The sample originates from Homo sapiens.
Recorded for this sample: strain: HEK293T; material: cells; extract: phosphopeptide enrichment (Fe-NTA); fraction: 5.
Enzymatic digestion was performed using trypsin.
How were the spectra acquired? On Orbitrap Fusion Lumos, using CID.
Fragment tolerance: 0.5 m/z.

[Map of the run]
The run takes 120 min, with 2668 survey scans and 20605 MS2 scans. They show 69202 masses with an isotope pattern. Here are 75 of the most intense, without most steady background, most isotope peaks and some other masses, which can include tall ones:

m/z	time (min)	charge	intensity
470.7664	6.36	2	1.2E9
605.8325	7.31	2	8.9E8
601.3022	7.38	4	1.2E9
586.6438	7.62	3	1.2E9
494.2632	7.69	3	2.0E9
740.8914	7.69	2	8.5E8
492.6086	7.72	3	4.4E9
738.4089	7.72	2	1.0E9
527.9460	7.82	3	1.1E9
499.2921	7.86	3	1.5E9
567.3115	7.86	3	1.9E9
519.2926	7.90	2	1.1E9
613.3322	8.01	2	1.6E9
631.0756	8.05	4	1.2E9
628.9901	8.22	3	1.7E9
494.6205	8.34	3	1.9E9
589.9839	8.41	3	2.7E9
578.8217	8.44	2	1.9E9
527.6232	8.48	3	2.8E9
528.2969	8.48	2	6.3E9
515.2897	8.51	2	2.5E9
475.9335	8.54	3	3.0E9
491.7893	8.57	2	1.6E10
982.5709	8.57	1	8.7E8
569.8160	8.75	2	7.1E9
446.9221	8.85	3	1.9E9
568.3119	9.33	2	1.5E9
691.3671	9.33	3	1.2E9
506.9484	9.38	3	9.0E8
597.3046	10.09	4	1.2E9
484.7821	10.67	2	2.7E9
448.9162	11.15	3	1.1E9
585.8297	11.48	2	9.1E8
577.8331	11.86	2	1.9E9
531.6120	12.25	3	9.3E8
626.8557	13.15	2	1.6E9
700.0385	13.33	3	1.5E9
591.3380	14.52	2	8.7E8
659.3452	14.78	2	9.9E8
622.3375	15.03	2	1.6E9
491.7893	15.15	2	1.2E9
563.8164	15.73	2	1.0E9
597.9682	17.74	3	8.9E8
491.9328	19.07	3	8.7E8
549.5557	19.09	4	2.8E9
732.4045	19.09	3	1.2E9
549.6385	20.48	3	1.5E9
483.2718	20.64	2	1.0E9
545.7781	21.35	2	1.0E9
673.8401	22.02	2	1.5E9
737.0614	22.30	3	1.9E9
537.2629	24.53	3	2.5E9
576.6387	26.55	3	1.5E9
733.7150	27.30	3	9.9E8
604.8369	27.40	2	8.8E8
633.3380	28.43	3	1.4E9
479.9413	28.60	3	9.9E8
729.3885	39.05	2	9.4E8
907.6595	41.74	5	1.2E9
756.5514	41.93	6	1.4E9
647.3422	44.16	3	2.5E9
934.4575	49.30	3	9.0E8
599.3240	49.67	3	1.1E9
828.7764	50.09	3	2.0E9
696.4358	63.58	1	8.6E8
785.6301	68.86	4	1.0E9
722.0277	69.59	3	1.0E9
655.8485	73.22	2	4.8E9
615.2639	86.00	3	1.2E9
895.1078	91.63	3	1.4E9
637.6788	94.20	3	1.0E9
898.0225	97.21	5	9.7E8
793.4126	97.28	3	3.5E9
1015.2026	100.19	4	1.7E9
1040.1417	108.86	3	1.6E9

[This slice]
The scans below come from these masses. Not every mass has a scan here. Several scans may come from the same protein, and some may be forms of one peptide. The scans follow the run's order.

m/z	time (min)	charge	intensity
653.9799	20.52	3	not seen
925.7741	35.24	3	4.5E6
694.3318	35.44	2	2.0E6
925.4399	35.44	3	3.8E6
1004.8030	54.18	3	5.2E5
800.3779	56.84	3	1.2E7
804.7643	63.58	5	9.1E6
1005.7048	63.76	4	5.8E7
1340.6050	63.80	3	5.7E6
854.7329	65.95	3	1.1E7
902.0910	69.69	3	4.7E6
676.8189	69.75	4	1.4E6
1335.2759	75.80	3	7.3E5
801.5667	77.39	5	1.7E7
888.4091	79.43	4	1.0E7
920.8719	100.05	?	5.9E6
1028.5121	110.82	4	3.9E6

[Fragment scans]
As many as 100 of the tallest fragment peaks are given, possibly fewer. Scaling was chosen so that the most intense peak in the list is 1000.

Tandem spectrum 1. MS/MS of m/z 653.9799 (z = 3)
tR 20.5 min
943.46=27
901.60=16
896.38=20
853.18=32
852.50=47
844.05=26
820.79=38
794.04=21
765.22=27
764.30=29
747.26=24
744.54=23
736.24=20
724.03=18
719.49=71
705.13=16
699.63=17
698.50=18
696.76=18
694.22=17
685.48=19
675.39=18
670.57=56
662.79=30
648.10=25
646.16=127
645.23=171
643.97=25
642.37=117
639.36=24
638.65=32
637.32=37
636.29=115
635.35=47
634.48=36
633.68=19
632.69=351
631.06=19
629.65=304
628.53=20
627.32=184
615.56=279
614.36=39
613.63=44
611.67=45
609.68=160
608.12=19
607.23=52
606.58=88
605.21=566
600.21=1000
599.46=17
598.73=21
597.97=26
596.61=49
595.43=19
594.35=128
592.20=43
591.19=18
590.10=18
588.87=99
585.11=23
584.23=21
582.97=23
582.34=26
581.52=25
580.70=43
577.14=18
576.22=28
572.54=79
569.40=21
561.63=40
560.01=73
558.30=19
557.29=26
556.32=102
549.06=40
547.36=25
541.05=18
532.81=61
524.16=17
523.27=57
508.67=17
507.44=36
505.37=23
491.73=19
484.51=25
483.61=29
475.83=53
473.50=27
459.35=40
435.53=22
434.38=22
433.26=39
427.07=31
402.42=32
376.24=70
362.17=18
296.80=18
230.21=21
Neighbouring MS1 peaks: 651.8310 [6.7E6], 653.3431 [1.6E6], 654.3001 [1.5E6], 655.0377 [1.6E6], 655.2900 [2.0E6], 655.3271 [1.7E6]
Assignments:
y1 +K[TMT6plex]	376.24
y3 +LM[Oxidation]	636.29
y3 M+1	637.32
Shortlist:
1. [TMT6plex]-RHS[Phospho]MENMELM[Oxidation]K[TMT6plex], probability 0.99

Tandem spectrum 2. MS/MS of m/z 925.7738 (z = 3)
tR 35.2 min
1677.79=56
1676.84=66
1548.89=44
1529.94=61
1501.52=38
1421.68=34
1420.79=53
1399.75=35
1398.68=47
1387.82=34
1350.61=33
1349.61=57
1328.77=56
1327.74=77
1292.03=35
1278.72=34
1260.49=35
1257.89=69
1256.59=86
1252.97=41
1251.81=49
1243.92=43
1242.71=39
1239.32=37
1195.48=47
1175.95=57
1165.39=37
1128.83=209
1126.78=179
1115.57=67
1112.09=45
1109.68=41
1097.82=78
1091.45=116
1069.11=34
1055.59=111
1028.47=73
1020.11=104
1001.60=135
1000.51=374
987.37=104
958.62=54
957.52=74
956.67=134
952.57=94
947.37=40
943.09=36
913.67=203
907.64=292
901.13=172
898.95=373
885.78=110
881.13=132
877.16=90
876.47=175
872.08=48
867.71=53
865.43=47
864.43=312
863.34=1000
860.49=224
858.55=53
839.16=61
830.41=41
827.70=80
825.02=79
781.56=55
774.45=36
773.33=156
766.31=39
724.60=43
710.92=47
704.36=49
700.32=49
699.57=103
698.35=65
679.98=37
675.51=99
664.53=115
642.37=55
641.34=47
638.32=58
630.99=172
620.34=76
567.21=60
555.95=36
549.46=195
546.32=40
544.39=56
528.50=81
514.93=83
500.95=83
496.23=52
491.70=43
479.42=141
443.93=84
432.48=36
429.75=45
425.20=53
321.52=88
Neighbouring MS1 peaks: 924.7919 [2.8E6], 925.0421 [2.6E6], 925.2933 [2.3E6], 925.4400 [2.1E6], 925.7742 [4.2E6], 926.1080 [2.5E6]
Assignments:
y3 +SYR	425.20
y4 +A	496.23
y6 +AA	638.32
y7 +Q	766.31
y8 +P	863.34
y9 +H	1000.51
y9++	500.95
y10 +Q	1128.83
y11 +Q	1256.59
y12 +A	1327.74
y12++	664.53
y13 +A	1398.68
y14++ +Y	781.56
y15++ +S	825.02
y16++ +A	860.49
y18++ +LA	952.57
b3 +[TMT6plex]-TQS	546.32
b5 +SA	704.36
b8 +S[Phospho]LA	1055.59
b12++	724.60
b18++	1069.11
y5-H2O	549.46
y19-H3PO4++	987.37
b11-H3PO4	1278.72
b12-H3PO4++	675.51
b13-H3PO4	1420.79
b13-H3PO4++	710.92
b14-H3PO4	1548.89
b15-H3PO4	1676.84
b15-H3PO4++	839.16
b16-H3PO4++	907.64
b18-H3PO4++	1020.11
b20-H3PO4++	1091.45
b23-H3PO4++	1251.81
y4-NH3 or b8-H3PO4++	479.42
b8++ or b3-H2O	528.50
b21-H3PO4++ or b9	1126.78
y8 M+1	864.43
y9 M+1	1001.60
y12 M+1	1328.77
y13 M+1	1399.75
b13-H3PO4 M+1	1421.68
b15-H3PO4 M+1	1677.79
Shortlist:
1. [TMT6plex]-TQSSAS[Phospho]LAASYAAQQHPQAAASYR picked at isotope +1, probability 0.90
2. [TMT6plex]-TQSS[Phospho]ASLAASYAAQQHPQAAASYR picked at isotope +1, probability 0.05

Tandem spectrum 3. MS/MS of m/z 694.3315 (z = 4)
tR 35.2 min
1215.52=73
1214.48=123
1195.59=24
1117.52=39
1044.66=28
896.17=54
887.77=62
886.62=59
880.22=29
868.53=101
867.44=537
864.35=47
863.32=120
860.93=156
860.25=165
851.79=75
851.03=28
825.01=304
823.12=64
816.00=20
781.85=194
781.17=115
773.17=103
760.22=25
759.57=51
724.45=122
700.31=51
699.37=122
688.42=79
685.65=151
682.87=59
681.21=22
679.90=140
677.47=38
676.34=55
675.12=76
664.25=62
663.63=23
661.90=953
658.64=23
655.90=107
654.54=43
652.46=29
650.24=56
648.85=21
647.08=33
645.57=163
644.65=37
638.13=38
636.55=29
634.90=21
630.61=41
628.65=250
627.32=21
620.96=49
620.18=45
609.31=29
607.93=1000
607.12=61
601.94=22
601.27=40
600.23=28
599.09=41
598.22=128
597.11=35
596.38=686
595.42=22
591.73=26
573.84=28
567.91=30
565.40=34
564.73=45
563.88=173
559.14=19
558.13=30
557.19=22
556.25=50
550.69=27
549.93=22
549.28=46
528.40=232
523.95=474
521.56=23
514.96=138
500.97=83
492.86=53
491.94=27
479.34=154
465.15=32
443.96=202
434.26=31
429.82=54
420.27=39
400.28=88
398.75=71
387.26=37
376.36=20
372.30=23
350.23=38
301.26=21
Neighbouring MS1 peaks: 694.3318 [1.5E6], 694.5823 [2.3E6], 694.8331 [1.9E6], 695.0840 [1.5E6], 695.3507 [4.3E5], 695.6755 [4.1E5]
Assignments:
y8	863.32
y9++ +H	500.97
y14++	781.85
y15++ +S	825.01
y16++ +A	860.25
b9++	563.88
b12++ +SYA	724.45
b9-H3PO4++	514.96
y4-NH3 or b8-H3PO4++	479.34
b3-H2O or b8++	528.40
y8 M+1	864.35
Shortlist:
1. [TMT6plex]-TQSS[Phospho]ASLAASYAAQQHPQAAASYR, probability 0.30
2. [TMT6plex]-TQS[Phospho]SASLAASYAAQQHPQAAASYR, probability 0.25
3. [TMT6plex]-TQSSAS[Phospho]LAASYAAQQHPQAAASYR, probability 0.25
4. [TMT6plex]-T[Phospho]QSSASLAASYAAQQHPQAAASYR, probability 0.15

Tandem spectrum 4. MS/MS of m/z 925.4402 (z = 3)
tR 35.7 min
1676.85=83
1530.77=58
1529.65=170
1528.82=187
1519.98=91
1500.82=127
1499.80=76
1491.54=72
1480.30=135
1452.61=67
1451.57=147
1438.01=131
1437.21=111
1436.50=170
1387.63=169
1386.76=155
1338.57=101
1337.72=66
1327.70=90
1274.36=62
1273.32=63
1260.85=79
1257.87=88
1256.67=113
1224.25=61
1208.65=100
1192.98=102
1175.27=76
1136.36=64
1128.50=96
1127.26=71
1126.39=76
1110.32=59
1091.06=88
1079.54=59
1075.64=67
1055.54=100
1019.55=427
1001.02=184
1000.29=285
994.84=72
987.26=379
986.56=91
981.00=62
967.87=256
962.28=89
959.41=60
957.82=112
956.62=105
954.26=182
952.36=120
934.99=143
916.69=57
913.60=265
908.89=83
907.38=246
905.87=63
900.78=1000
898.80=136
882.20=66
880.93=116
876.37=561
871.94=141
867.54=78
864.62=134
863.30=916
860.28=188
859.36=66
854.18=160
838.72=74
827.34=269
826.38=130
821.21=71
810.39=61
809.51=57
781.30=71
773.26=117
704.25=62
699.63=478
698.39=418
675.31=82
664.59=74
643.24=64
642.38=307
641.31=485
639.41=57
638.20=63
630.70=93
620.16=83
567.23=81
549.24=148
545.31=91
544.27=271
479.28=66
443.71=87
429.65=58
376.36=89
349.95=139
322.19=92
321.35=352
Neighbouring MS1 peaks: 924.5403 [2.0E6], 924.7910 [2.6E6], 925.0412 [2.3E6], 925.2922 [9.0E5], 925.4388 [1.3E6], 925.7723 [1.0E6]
Assignments:
y5	567.23
y6 +A	638.20
y8 +PQ	863.30
y9 +H	1000.29
y10 +Q	1128.50
y11 +Q	1256.67
y12 +A	1327.70
y12++	664.59
y13++ +A	699.63
y14++ +Y	781.30
y16++ +AS	860.28
y18++ +LA	952.36
b5	704.25
b8 +S[Phospho]LA	1055.54
b16++	956.62
y5-H2O	549.24
y19-H3PO4++	987.26
b12-H3PO4++	675.31
b15-H3PO4	1676.85
b16-H3PO4++	907.38
b20-H3PO4++	1091.06
y11 M+1	1257.87
Shortlist:
1. [TMT6plex]-TQSSAS[Phospho]LAASYAAQQHPQAAASYR, probability 0.60
2. [TMT6plex]-TQS[Phospho]SASLAASYAAQQHPQAAASYR, probability 0.15
3. [TMT6plex]-TQSS[Phospho]ASLAASYAAQQHPQAAASYR, probability 0.15
4. [TMT6plex]-T[Phospho]QSSASLAASYAAQQHPQAAASYR, probability 0.10

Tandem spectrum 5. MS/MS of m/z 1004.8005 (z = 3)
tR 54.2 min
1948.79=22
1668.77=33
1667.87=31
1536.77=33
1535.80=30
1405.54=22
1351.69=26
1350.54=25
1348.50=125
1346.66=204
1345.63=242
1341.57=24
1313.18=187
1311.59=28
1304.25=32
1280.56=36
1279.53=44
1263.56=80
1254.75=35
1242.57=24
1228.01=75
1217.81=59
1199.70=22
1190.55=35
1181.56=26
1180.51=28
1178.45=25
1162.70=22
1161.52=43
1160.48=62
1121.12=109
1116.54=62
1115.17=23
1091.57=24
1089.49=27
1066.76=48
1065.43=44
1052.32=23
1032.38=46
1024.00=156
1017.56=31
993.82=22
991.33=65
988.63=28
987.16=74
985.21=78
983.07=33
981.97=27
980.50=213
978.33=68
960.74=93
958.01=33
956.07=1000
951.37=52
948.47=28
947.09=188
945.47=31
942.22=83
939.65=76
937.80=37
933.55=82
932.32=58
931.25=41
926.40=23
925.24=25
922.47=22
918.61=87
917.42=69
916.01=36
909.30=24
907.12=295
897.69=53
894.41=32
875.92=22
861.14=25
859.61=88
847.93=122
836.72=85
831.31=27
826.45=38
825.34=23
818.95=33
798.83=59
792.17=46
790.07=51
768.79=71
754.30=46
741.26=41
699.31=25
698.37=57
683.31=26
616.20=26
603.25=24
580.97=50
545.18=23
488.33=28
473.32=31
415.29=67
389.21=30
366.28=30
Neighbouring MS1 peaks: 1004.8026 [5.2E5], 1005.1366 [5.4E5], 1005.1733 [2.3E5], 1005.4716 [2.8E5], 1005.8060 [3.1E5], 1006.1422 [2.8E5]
Assignments:
y4	389.21
y5 +V	488.33
y7 +GA	616.20
y9 +SQ	831.31
y10 +M[Oxidation]	978.33
y11 +S	1065.43
y12 +L	1178.45
y13 +Y	1341.57
y17	1667.87
b2 +[TMT6plex]-GQ	415.29
b5 +PGN	683.31
b6 +A	754.30
b7 +Y	917.42
b8 +D	1032.38
b9 +G	1089.49
b12 +AGQ	1345.63
b16++	836.72
b20++	1091.57
b24++	1263.56
b26++ +VA	1348.50
y23-H2O++	1121.12
b12 M+1	1346.66
y17 M+1	1668.77
Shortlist:
1. [TMT6plex]-GQPGNAYDGAGQPSAAYLSM[Oxidation]SQGAVANAN, probability 0.90

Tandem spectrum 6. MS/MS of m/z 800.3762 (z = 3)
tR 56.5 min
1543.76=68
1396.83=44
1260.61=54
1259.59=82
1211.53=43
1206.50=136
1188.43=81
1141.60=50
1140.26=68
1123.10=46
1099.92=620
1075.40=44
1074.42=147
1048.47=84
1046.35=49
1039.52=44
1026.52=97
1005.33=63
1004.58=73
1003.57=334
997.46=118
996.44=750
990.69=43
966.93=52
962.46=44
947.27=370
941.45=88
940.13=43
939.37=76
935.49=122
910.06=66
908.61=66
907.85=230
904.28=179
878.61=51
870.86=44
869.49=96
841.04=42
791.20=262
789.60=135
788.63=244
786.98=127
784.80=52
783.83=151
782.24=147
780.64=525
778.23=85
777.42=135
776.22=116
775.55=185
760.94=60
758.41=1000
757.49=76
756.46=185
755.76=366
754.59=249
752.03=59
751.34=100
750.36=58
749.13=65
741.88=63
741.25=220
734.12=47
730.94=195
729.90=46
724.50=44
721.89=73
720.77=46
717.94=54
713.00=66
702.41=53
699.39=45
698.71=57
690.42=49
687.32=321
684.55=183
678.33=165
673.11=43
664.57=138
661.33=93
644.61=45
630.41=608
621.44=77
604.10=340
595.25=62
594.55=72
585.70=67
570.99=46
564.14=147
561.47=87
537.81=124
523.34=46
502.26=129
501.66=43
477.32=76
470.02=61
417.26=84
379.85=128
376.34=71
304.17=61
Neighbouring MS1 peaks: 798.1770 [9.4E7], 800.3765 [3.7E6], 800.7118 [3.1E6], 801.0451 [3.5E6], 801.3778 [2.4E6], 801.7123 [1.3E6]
Assignments:
y2 +ER	304.17
y4 +PY	564.14
y5 +P	661.33
y6 +P	758.41
y6++	379.85
y7 +T[Phospho]	939.37
y8 +S	1026.52
y9 +N	1140.26
y10 +A	1211.53
y12++ +AN	698.71
y14++ +AV	783.83
b5	776.22
b6++ +G	417.26
b7 +A	904.28
b8 +V	1003.57
b8++	502.26
b9 +A	1074.42
b9++	537.81
b10 +N	1188.43
b11 +A	1259.59
b11++	630.41
b12++ +N	687.32
b13++ +S	730.94
b17++	966.93
b18++ +Y	1048.47
y6-NH3	741.25
y17-H3PO4++	870.86
b12-H2O++	678.33
b14-H3PO4	1543.76
b16-H3PO4++	869.49
b8 M+1	1004.58
b9 M+1	1075.40
b11 M+1	1260.61
Shortlist:
1. [TMT6plex]-LSMSQGAVANANST[Phospho]PPPYER, probability 0.90
2. [TMT6plex]-LSMSQGAVANANS[Phospho]TPPPYER, probability 0.10

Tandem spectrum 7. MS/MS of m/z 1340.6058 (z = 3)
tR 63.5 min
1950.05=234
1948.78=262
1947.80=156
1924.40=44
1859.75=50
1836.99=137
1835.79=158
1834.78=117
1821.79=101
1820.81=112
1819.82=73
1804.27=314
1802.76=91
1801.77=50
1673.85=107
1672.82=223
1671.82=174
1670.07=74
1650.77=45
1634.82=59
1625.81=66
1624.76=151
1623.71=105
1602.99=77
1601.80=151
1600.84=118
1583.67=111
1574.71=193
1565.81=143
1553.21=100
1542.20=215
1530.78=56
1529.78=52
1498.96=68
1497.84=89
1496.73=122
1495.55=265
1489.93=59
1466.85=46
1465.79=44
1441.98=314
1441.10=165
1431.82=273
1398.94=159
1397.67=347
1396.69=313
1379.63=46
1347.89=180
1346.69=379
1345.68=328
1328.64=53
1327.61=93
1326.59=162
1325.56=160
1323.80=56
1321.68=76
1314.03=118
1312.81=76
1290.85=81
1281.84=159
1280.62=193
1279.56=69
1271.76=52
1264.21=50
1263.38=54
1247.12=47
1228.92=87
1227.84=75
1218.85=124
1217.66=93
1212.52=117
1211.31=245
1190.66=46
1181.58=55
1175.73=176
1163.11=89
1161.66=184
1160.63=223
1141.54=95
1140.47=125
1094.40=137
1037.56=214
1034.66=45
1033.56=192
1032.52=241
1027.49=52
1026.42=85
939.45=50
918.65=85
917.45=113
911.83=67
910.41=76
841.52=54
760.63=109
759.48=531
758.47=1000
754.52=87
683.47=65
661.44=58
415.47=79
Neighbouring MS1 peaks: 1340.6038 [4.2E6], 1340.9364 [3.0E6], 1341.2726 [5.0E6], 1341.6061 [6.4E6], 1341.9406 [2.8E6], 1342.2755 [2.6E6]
Against scan 5, this peptide measures about 1007.42 Da heavier. The peaks in common include that scan's b5, b6, b7, b8, b12 and b24++. Shifted by that mass: scan 5's y4 to 1396.69 (y12 here), y5 to 1495.55 (y13 here), y7 to 1623.71 (y15 here).
Assignments:
y5	661.44
y6 +P	758.47
y7 +T[Phospho]	939.45
y8 +S	1026.42
y9 +N	1140.47
y11 +NA	1325.56
y12 +A	1396.69
y13 +V	1495.55
y15 +GA	1623.71
b5	683.47
b6 +A	754.52
b7 +Y	917.45
b8 +D	1032.52
b10 +GA	1160.63
b11 +G	1217.66
b12 +Q	1345.68
b14 +PS	1529.78
b15 +A	1600.84
b16 +A	1671.82
b17 +Y	1834.78
b23++	1227.84
b24++ +A	1263.38
b25++ +V	1312.81
b28++ +ANA	1441.10
y7-H3PO4	841.52
y12-NH3	1379.63
y13-H3PO4	1397.67
y17-H2O	1820.81
y24-H2O++	1280.62
y31-H2O++	1624.76
b15-NH3	1583.67
b28-H2O++	1431.82
y6 M+1	759.48
b7 M+1	918.65
y8 M+1	1027.49
b8 M+1	1033.56
y9 M+1	1141.54
b10 M+1	1161.66
y11 M+1	1326.59
y13 M+1	1496.73
b14 M+1	1530.78
b16 M+1	1672.82
b17 M+1	1835.79
Shortlist:
1. [TMT6plex]-GQPGNAYDGAGQPSAAYLSM[Oxidation]SQGAVANANST[Phospho]PPPYER, probability 0.90
2. [TMT6plex]-GQPGNAYDGAGQPSAAYLSM[Oxidation]SQGAVANANS[Phospho]TPPPYER, probability 0.05

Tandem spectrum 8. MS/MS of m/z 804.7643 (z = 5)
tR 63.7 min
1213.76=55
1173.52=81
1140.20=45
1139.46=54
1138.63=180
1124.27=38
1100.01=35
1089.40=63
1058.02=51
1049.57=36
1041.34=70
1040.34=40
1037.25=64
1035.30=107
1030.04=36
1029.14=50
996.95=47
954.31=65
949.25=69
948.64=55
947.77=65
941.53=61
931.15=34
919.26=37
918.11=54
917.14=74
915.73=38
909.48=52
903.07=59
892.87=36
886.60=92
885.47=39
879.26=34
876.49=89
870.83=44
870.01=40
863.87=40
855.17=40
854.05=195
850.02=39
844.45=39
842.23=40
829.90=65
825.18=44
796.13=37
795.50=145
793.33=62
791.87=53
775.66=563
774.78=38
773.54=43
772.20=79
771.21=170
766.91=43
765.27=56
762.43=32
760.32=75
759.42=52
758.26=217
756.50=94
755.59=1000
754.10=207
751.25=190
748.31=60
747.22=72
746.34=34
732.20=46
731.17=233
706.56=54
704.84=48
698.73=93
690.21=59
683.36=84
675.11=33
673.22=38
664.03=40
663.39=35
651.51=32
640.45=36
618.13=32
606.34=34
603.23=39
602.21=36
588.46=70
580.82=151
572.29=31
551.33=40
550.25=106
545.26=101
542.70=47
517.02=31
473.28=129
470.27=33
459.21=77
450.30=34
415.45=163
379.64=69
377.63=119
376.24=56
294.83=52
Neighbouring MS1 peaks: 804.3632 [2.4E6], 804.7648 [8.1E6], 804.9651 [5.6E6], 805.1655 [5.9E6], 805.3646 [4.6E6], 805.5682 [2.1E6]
Assignments:
y6	758.26
y12++	698.73
y16++	876.49
b5	683.36
b6++ +A	377.63
b9 +YDG	1089.40
b9++	545.26
b10++ +A	580.82
y6 M+1	759.42
Shortlist:
1. [TMT6plex]-GQPGNAYDGAGQPSAAYLSM[Oxidation]SQGAVANANST[Phospho]PPPYER, probability 0.75
2. [TMT6plex]-GQPGNAYDGAGQPSAAYLSM[Oxidation]SQGAVANANS[Phospho]TPPPYER, probability 0.10

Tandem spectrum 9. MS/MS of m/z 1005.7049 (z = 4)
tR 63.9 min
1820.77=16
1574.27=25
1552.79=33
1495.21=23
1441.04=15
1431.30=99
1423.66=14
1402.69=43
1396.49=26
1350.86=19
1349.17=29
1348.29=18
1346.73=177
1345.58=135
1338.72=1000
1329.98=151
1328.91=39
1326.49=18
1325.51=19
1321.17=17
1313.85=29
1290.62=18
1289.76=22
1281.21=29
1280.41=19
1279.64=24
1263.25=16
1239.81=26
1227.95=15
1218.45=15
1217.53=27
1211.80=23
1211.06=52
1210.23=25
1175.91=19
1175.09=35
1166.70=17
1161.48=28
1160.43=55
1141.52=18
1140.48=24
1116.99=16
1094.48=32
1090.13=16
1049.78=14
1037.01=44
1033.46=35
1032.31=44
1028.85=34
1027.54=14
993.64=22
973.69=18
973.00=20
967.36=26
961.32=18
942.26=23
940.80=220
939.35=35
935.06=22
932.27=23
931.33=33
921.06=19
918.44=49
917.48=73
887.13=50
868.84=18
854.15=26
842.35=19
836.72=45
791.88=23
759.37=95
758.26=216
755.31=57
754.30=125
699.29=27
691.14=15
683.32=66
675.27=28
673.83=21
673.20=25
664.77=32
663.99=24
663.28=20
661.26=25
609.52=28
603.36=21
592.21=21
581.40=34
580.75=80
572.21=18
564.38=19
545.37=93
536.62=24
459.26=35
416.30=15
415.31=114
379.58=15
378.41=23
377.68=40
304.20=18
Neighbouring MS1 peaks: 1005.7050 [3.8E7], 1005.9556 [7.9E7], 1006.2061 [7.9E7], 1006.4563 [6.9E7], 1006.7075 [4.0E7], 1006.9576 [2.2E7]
Same neutral mass as scan 7, in a different charge state and at about the same time. Recurring here: that scan's b10, b11, b12, y5, y6, y7, y9 and y12.
Assignments:
y5	661.26
y6 +P	758.26
y7 +T[Phospho]	939.35
y9 +NS	1140.48
y11++ +NA	663.28
y12 +A	1396.49
y19++	1037.01
y21++ +YL	1175.09
b2 +[TMT6plex]-GQ	415.31
b5 +PGN	683.32
b6 +A	754.30
b7 +Y	917.48
b8 +D	1032.31
b9++ +G	545.37
b10 +A	1160.43
b10++	580.75
b11 +G	1217.53
b12 +Q	1345.58
y25-NH3++	1329.98
b2 M+1	416.30
b6 M+1	755.31
y6 M+1	759.37
b7 M+1	918.44
b8 M+1	1033.46
y9 M+1	1141.52
b11 M+1	1218.45
Shortlist:
1. [TMT6plex]-GQPGNAYDGAGQPSAAYLSM[Oxidation]SQGAVANANST[Phospho]PPPYER, probability 0.85
2. [TMT6plex]-GQPGNAYDGAGQPSAAYLSM[Oxidation]SQGAVANANS[Phospho]TPPPYER, probability 0.15

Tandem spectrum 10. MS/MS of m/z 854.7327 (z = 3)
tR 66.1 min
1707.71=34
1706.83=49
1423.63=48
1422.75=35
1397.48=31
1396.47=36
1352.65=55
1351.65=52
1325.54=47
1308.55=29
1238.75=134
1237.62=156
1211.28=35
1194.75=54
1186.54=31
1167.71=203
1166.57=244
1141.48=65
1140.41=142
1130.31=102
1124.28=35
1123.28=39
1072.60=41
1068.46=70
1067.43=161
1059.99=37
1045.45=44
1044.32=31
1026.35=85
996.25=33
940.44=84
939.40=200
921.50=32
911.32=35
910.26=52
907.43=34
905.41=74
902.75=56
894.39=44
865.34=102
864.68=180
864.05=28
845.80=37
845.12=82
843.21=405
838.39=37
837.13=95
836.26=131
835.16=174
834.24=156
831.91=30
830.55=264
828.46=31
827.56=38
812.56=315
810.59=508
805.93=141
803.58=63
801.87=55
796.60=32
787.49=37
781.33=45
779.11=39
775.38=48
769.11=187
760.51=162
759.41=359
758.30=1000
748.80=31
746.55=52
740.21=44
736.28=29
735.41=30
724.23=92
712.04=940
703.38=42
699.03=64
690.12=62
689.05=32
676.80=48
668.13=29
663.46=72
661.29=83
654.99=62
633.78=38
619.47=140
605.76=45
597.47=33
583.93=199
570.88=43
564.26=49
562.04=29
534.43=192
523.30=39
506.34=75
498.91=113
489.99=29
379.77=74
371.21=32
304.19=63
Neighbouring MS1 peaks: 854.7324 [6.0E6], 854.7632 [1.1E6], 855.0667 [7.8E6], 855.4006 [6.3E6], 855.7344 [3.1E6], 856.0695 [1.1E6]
Against scan 6, this peptide measures about 163.07 Da heavier. The peaks in common include scan 6's y2, y4, y5, y6, y8 and y9. Moved by the same mass, divided by the ion's charge: scan 6's b5 to 939.40 (b6 here), b6++ to 498.91 (b7++ here), b7 to 1067.43 (b8 here), b8 to 1166.57 (b9 here), b8++ to 583.93 (b9++ here).
Assignments:
y2 +ER	304.19
y4 +PY	564.26
y5 +P	661.29
y6 +P	758.30
y8 +S[Phospho]T	1026.35
y9 +N	1140.41
y11 +NA	1325.54
y11++	663.46
y12 +A	1396.47
y15++ +GAV	812.56
b2 +[TMT6plex]-YL	506.34
b4 +SM	724.23
b6 +SQ	939.40
b7++ +G	498.91
b8 +A	1067.43
b8++	534.43
b9 +V	1166.57
b9++	583.93
b10 +A	1237.62
b10++	619.47
b11 +N	1351.65
b12 +A	1422.75
b12++	712.04
b13++ +N	769.11
b19++	1130.31
b6-H2O	921.50
b14-H2O++	843.21
b15-H3PO4	1706.83
y6 M+1	759.41
b6 M+1	940.44
b8 M+1	1068.46
y9 M+1	1141.48
b9 M+1	1167.71
b10 M+1	1238.75
y12 M+1	1397.48
b15-H3PO4 M+1	1707.71
Shortlist:
1. [TMT6plex]-YLSMSQGAVANANS[Phospho]TPPPYER, probability 0.55
2. [TMT6plex]-YLSMSQGAVANANST[Phospho]PPPYER, probability 0.45

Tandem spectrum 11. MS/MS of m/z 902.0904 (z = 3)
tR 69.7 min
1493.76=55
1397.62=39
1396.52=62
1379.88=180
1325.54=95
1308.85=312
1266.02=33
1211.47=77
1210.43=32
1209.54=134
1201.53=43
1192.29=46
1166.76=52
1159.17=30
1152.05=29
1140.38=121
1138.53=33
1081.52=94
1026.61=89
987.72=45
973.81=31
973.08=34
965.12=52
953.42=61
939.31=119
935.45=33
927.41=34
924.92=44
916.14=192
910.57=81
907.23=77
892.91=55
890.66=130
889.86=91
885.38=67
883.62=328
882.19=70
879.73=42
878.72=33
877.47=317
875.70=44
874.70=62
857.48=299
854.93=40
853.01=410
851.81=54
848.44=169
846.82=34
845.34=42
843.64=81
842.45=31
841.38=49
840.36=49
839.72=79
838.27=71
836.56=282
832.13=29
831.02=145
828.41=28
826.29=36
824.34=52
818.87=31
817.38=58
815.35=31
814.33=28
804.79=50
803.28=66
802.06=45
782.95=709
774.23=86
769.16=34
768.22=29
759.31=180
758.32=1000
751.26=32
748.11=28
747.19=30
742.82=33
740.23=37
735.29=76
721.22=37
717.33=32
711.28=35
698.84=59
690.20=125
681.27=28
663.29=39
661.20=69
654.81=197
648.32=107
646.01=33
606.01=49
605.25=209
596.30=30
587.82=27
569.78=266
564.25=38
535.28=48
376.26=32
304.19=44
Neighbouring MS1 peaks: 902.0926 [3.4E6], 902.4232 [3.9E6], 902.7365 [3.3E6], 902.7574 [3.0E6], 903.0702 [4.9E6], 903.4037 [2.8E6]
Compared with scan 6, the neutral mass is about 305.14 Da heavier. Recurring here: that scan's y2, y4, y5, y6, y7, y9, y10 and y12++. Shifted by that mass, divided by the ion's charge: that scan's b5 to 1081.52 (b8 here), b6++ to 569.78 (b9++ here), b7 to 1209.54 (b10 here), b8++ to 654.81 (b11++ here), b10 to 1493.76 (b13 here).
Assignments:
y2 +ER	304.19
y4 +PY	564.25
y5 +P	661.20
y6 +P	758.32
y7 +T[Phospho]	939.31
y9 +NS	1140.38
y10 +A	1211.47
y11 +N	1325.54
y11++	663.29
y12 +A	1396.52
y12++	698.84
b3 +[TMT6plex]-AAY	535.28
b4 +L	648.32
b7 +SMS	953.42
b8 +Q	1081.52
b9 +G	1138.53
b9++	569.78
b10 +A	1209.54
b10++	605.25
b11++ +V	654.81
b13 +AN	1493.76
b14++ +A	782.95
b16++ +NS	883.62
y7-H3PO4	841.38
b5-H2O	717.33
b6-H2O	848.44
b7-H2O	935.45
b15-H2O++	831.02
b17-H3PO4++	924.92
b21-H3PO4++	1152.05
y6 M+1	759.31
y7-H3PO4 M+1	842.45
b10 M+1	1210.43
Shortlist:
1. [TMT6plex]-AAYLSMSQGAVANANST[Phospho]PPPYER, probability 0.95

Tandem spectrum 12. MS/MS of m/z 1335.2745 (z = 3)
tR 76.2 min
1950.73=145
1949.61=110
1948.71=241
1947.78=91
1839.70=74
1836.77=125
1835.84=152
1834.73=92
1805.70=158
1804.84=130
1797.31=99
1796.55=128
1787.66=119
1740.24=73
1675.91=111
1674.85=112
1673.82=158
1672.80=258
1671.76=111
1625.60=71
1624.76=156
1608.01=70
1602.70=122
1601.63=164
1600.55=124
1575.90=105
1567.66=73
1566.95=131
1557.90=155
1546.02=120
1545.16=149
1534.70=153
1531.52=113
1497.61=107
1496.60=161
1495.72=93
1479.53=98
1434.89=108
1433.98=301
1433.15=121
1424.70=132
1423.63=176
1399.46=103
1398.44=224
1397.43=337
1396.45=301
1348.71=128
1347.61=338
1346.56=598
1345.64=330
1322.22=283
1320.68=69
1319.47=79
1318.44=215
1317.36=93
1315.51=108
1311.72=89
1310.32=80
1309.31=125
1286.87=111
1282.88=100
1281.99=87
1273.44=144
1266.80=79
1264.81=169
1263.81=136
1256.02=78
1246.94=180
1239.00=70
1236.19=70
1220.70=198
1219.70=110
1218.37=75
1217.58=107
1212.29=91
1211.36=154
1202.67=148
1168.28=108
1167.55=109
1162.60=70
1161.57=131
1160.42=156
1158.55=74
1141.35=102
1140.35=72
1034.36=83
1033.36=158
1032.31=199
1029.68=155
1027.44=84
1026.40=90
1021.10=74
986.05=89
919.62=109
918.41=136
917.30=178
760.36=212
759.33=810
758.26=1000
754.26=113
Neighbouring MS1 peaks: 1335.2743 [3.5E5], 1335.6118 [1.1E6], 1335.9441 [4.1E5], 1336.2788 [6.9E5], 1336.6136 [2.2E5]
Compared with scan 9, the neutral mass is about 15.99 Da lighter. Shared peaks include that scan's b7, b8, b10, b11, b12, y6, y9 and y12.
Assignments:
y6	758.26
y8 +ST[Phospho]	1026.40
y9 +N	1140.35
y10 +A	1211.36
y12 +AN	1396.45
y22++	1202.67
b6	754.26
b7 +Y	917.30
b8 +D	1032.31
b10 +GA	1160.42
b11 +G	1217.58
b12 +Q	1345.64
b15 +PSA	1600.55
b17 +AY	1834.73
b18 +L	1947.78
b23++	1219.70
b27++ or y13-H3PO4	1397.43
b16 or b33-H3PO4++	1671.76
b8 M+1	1033.36
b10 M+1	1161.57
y10 M+1	1212.29
Shortlist:
1. [TMT6plex]-GQPGNAYDGAGQPSAAYLSMSQGAVANANST[Phospho]PPPYER, probability 0.65
2. [TMT6plex]-GQPGNAYDGAGQPSAAYLSMSQGAVANANS[Phospho]TPPPYER, probability 0.35

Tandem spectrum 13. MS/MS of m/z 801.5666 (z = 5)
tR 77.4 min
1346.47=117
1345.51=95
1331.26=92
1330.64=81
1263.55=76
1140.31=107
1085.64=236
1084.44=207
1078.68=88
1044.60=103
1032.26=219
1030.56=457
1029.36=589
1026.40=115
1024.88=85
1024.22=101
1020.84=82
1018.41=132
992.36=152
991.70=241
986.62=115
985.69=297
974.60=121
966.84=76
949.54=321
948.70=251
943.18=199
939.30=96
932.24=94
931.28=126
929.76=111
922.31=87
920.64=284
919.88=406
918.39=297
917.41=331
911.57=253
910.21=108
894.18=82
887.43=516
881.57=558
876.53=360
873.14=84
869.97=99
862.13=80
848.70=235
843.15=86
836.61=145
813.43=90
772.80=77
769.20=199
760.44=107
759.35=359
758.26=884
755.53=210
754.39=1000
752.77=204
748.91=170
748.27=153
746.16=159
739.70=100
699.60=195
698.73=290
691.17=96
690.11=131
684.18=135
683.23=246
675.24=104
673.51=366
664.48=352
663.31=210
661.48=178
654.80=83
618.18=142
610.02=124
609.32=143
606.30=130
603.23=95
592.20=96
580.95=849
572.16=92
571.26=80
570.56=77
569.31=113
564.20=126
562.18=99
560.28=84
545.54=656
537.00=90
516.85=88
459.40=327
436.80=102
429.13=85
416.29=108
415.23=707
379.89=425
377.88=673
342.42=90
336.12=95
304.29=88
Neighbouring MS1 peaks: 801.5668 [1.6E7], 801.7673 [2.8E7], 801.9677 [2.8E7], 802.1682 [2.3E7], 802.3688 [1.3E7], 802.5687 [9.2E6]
Against scan 9, the neutral mass is about 15.99 Da lighter. Shared peaks include scan 9's b5, b6, b7, b12, y5, y6, y7 and y9. Shifted by that mass, divided by the ion's charge: that scan's y19++ to 1029.36.
Assignments:
y2 +ER	304.29
y4 +PY	564.20
y5 +P	661.48
y6 +P	758.26
y6++	379.89
y7 +T[Phospho]	939.30
y8 +S	1026.40
y9 +N	1140.31
y16++	876.53
y17++ +S	919.88
y18++ +M	985.69
y19++ +S	1029.36
y20++ +L	1085.64
b2 +[TMT6plex]-GQ	415.23
b4 +PG	569.31
b5 +N	683.23
b6 +A	754.39
b7 +Y	917.41
b12	1345.51
b18++	974.60
y7-NH3	922.31
b2 M+1	416.29
b5 M+1	684.18
b6 M+1	755.53
y6 M+1	759.35
Shortlist:
1. [TMT6plex]-GQPGNAYDGAGQPSAAYLSMSQGAVANANST[Phospho]PPPYER, probability 0.80
2. [TMT6plex]-GQPGNAYDGAGQPSAAYLSMSQGAVANANS[Phospho]TPPPYER, probability 0.15

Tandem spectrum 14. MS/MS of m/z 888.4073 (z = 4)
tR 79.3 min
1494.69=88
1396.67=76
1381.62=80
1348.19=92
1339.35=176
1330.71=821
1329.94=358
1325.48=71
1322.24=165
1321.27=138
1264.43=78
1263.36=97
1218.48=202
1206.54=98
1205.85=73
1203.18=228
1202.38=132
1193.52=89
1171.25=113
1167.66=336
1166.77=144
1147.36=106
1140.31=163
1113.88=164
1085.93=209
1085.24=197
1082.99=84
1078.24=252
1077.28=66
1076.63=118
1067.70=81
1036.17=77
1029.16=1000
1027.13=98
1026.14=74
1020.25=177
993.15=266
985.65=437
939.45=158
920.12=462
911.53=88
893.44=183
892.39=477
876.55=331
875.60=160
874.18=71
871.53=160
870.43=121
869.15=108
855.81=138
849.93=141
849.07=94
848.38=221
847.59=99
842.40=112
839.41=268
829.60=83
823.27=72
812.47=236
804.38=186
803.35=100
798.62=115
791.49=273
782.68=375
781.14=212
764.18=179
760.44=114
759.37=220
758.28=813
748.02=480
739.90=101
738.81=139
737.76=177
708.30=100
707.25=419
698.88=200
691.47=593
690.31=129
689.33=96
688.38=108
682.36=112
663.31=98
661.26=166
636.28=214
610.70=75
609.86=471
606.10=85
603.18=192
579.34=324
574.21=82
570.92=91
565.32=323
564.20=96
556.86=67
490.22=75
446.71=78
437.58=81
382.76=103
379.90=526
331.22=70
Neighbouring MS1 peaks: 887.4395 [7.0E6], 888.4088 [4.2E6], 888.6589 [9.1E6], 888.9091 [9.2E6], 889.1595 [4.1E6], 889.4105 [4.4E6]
Relative to scan 11, the neutral mass is about 846.35 Da heavier. Shared peaks include that scan's y4, y5, y6, y7, y9, y11, y11++ and y12++. Moved by the same mass, divided by the ion's charge: that scan's b3 to 1381.62 (b12 here), b4 to 1494.69 (b13 here), b9++ to 993.15 (b18++ here), b11++ to 1078.24 (b20++ here), b14++ to 1205.85 (b23++ here).
Assignments:
y4	564.20
y5 +P	661.26
y5++	331.22
y6 +P	758.28
y6++	379.90
y7 +T[Phospho]	939.45
y8 +S	1026.14
y9 +N	1140.31
y9++	570.92
y11 +NA	1325.48
y11++	663.31
y12++ +A	698.88
y15++ +GAV	812.47
y16++ +Q	876.55
y17++ +S	920.12
y18++ +M	985.65
y19++ +S	1029.16
y20++ +L	1085.93
y22++ +AY	1202.38
y25++ +PSA	1329.94
b3 +[TMT6plex]-AYD	579.34
b4 +G	636.28
b5 +A	707.25
b6 +G	764.18
b7 +Q	892.39
b7++	446.71
b10 +PSA	1147.36
b11 +A	1218.48
b11++	609.86
b12 +Y	1381.62
b12++	691.47
b13 +L	1494.69
b18++	993.15
b20++ +AV	1078.24
b23++ +ANA	1205.85
b24++ +N	1263.36
b7-H2O	874.18
b26-H3PO4++	1348.19
b9 or y20-H2O++	1076.63
y10-H2O or y22-H2O++	1193.52
b5 M+1	708.30
y6 M+1	759.37
b7 M+1	893.44
Shortlist:
1. [TMT6plex]-AYDGAGQPSAAYLSMSQGAVANANST[Phospho]PPPYER, probability 0.80
2. [TMT6plex]-AYDGAGQPSAAYLSMSQGAVANANS[Phospho]TPPPYER, probability 0.20

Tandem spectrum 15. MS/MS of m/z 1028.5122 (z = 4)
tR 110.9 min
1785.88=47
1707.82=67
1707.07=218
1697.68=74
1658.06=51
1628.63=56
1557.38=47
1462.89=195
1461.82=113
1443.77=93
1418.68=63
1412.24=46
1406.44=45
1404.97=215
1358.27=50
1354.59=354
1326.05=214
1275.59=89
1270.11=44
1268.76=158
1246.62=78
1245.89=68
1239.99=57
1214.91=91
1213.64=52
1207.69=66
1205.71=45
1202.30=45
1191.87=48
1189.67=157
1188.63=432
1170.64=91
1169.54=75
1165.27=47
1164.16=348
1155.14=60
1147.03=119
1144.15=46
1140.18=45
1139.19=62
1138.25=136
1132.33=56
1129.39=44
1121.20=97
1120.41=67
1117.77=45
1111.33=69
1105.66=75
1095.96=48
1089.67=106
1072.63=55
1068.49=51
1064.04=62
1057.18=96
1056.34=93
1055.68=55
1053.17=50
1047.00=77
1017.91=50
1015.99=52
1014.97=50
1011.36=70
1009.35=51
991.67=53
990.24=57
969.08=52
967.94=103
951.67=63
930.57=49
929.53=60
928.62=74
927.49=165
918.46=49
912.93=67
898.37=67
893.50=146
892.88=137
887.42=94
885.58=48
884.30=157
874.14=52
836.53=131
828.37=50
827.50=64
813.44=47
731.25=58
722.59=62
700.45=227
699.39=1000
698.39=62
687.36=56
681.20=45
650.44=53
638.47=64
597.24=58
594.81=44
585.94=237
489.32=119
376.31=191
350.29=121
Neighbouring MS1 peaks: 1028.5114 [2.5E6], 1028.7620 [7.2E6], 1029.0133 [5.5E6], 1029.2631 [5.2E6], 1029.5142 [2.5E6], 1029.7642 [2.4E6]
Assignments:
y1 +K[TMT6plex]	376.31
y2 +L	489.32
y4 +PL	699.39
y4++	350.29
y5 +Q	827.50
y17++	1015.99
y19++ +S[Phospho]E	1164.16
y22++ +PLL	1326.05
y23++ +G	1354.59
y24++ +E	1418.68
b5	687.36
b9	1089.67
b10 +V	1188.63
b11 +S	1275.59
b12 +E	1404.97
b13 +G	1461.82
b15++ +PL	836.53
b21++	1169.54
b31++	1707.07
b10-H2O	1170.64
b17-H3PO4++	927.49
b20-H3PO4++	1064.04
b7 or y14++	887.42
b17-H2O++ or b17-NH3++	967.94
b23-H2O++ or y21-NH3++	1268.76
b13-H2O or b27-H3PO4++	1443.77
y4 M+1	700.45
b10 M+1	1189.67
Shortlist:
1. [TMT6plex]-ISLGSSIDSVSEGPLLS[Phospho]EGSLSEEEGDQDGQPLLK[TMT6plex], probability 0.70
2. [TMT6plex]-ISLGSSIDSVSEGPLLSEGS[Phospho]LSEEEGDQDGQPLLK[TMT6plex], probability 0.15
3. [TMT6plex]-ISLGSSIDSVSEGPLLSEGSLS[Phospho]EEEGDQDGQPLLK[TMT6plex], probability 0.10

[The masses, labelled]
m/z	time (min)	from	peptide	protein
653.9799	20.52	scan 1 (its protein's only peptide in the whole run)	[TMT6plex]-RHS[Phospho]MENMELM[Oxidation]K[TMT6plex]	GPSM2 (rests on one peptide)
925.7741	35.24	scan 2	[TMT6plex]-TQSSAS[Phospho]LAASYAAQQHPQAAASYR picked at isotope +1 (site uncertain)	RBM14
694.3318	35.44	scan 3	[TMT6plex]-TQSS[Phospho]ASLAASYAAQQHPQAAASYR (site uncertain)	RBM14
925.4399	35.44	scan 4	[TMT6plex]-TQSSAS[Phospho]LAASYAAQQHPQAAASYR (site uncertain)	RBM14
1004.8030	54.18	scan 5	[TMT6plex]-GQPGNAYDGAGQPSAAYLSM[Oxidation]SQGAVANAN	RBM14
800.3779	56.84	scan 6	[TMT6plex]-LSMSQGAVANANST[Phospho]PPPYER (site uncertain)	RBM14
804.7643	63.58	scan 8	[TMT6plex]-GQPGNAYDGAGQPSAAYLSM[Oxidation]SQGAVANANST[Phospho]PPPYER (site uncertain)	RBM14
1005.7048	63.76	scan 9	[TMT6plex]-GQPGNAYDGAGQPSAAYLSM[Oxidation]SQGAVANANST[Phospho]PPPYER (site uncertain)	RBM14
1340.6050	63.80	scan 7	[TMT6plex]-GQPGNAYDGAGQPSAAYLSM[Oxidation]SQGAVANANST[Phospho]PPPYER (site uncertain)	RBM14
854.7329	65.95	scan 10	[TMT6plex]-YLSMSQGAVANANS[Phospho]TPPPYER (site uncertain)	RBM14
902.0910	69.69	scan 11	[TMT6plex]-AAYLSMSQGAVANANST[Phospho]PPPYER	RBM14
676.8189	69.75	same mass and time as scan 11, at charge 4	[TMT6plex]-AAYLSMSQGAVANANST[Phospho]PPPYER	RBM14
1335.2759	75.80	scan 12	[TMT6plex]-GQPGNAYDGAGQPSAAYLSMSQGAVANANST[Phospho]PPPYER (site uncertain)	RBM14
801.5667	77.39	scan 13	[TMT6plex]-GQPGNAYDGAGQPSAAYLSMSQGAVANANST[Phospho]PPPYER (site uncertain)	RBM14
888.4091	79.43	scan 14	[TMT6plex]-AYDGAGQPSAAYLSMSQGAVANANST[Phospho]PPPYER (site uncertain)	RBM14
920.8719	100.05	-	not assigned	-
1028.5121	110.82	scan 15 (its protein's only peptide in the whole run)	[TMT6plex]-ISLGSSIDSVSEGPLLS[Phospho]EGSLSEEEGDQDGQPLLK[TMT6plex] (site uncertain)	CEP350 (rests on one peptide)

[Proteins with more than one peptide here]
- Scans 2, 3, 4, 5, 6, 7, 8, 9, 10, 11, 12, 13 and 14: 7 peptides of RNA-binding protein 14 (RBM14, Q96PK6). These scans cover residues 518-578 of its 669 residues.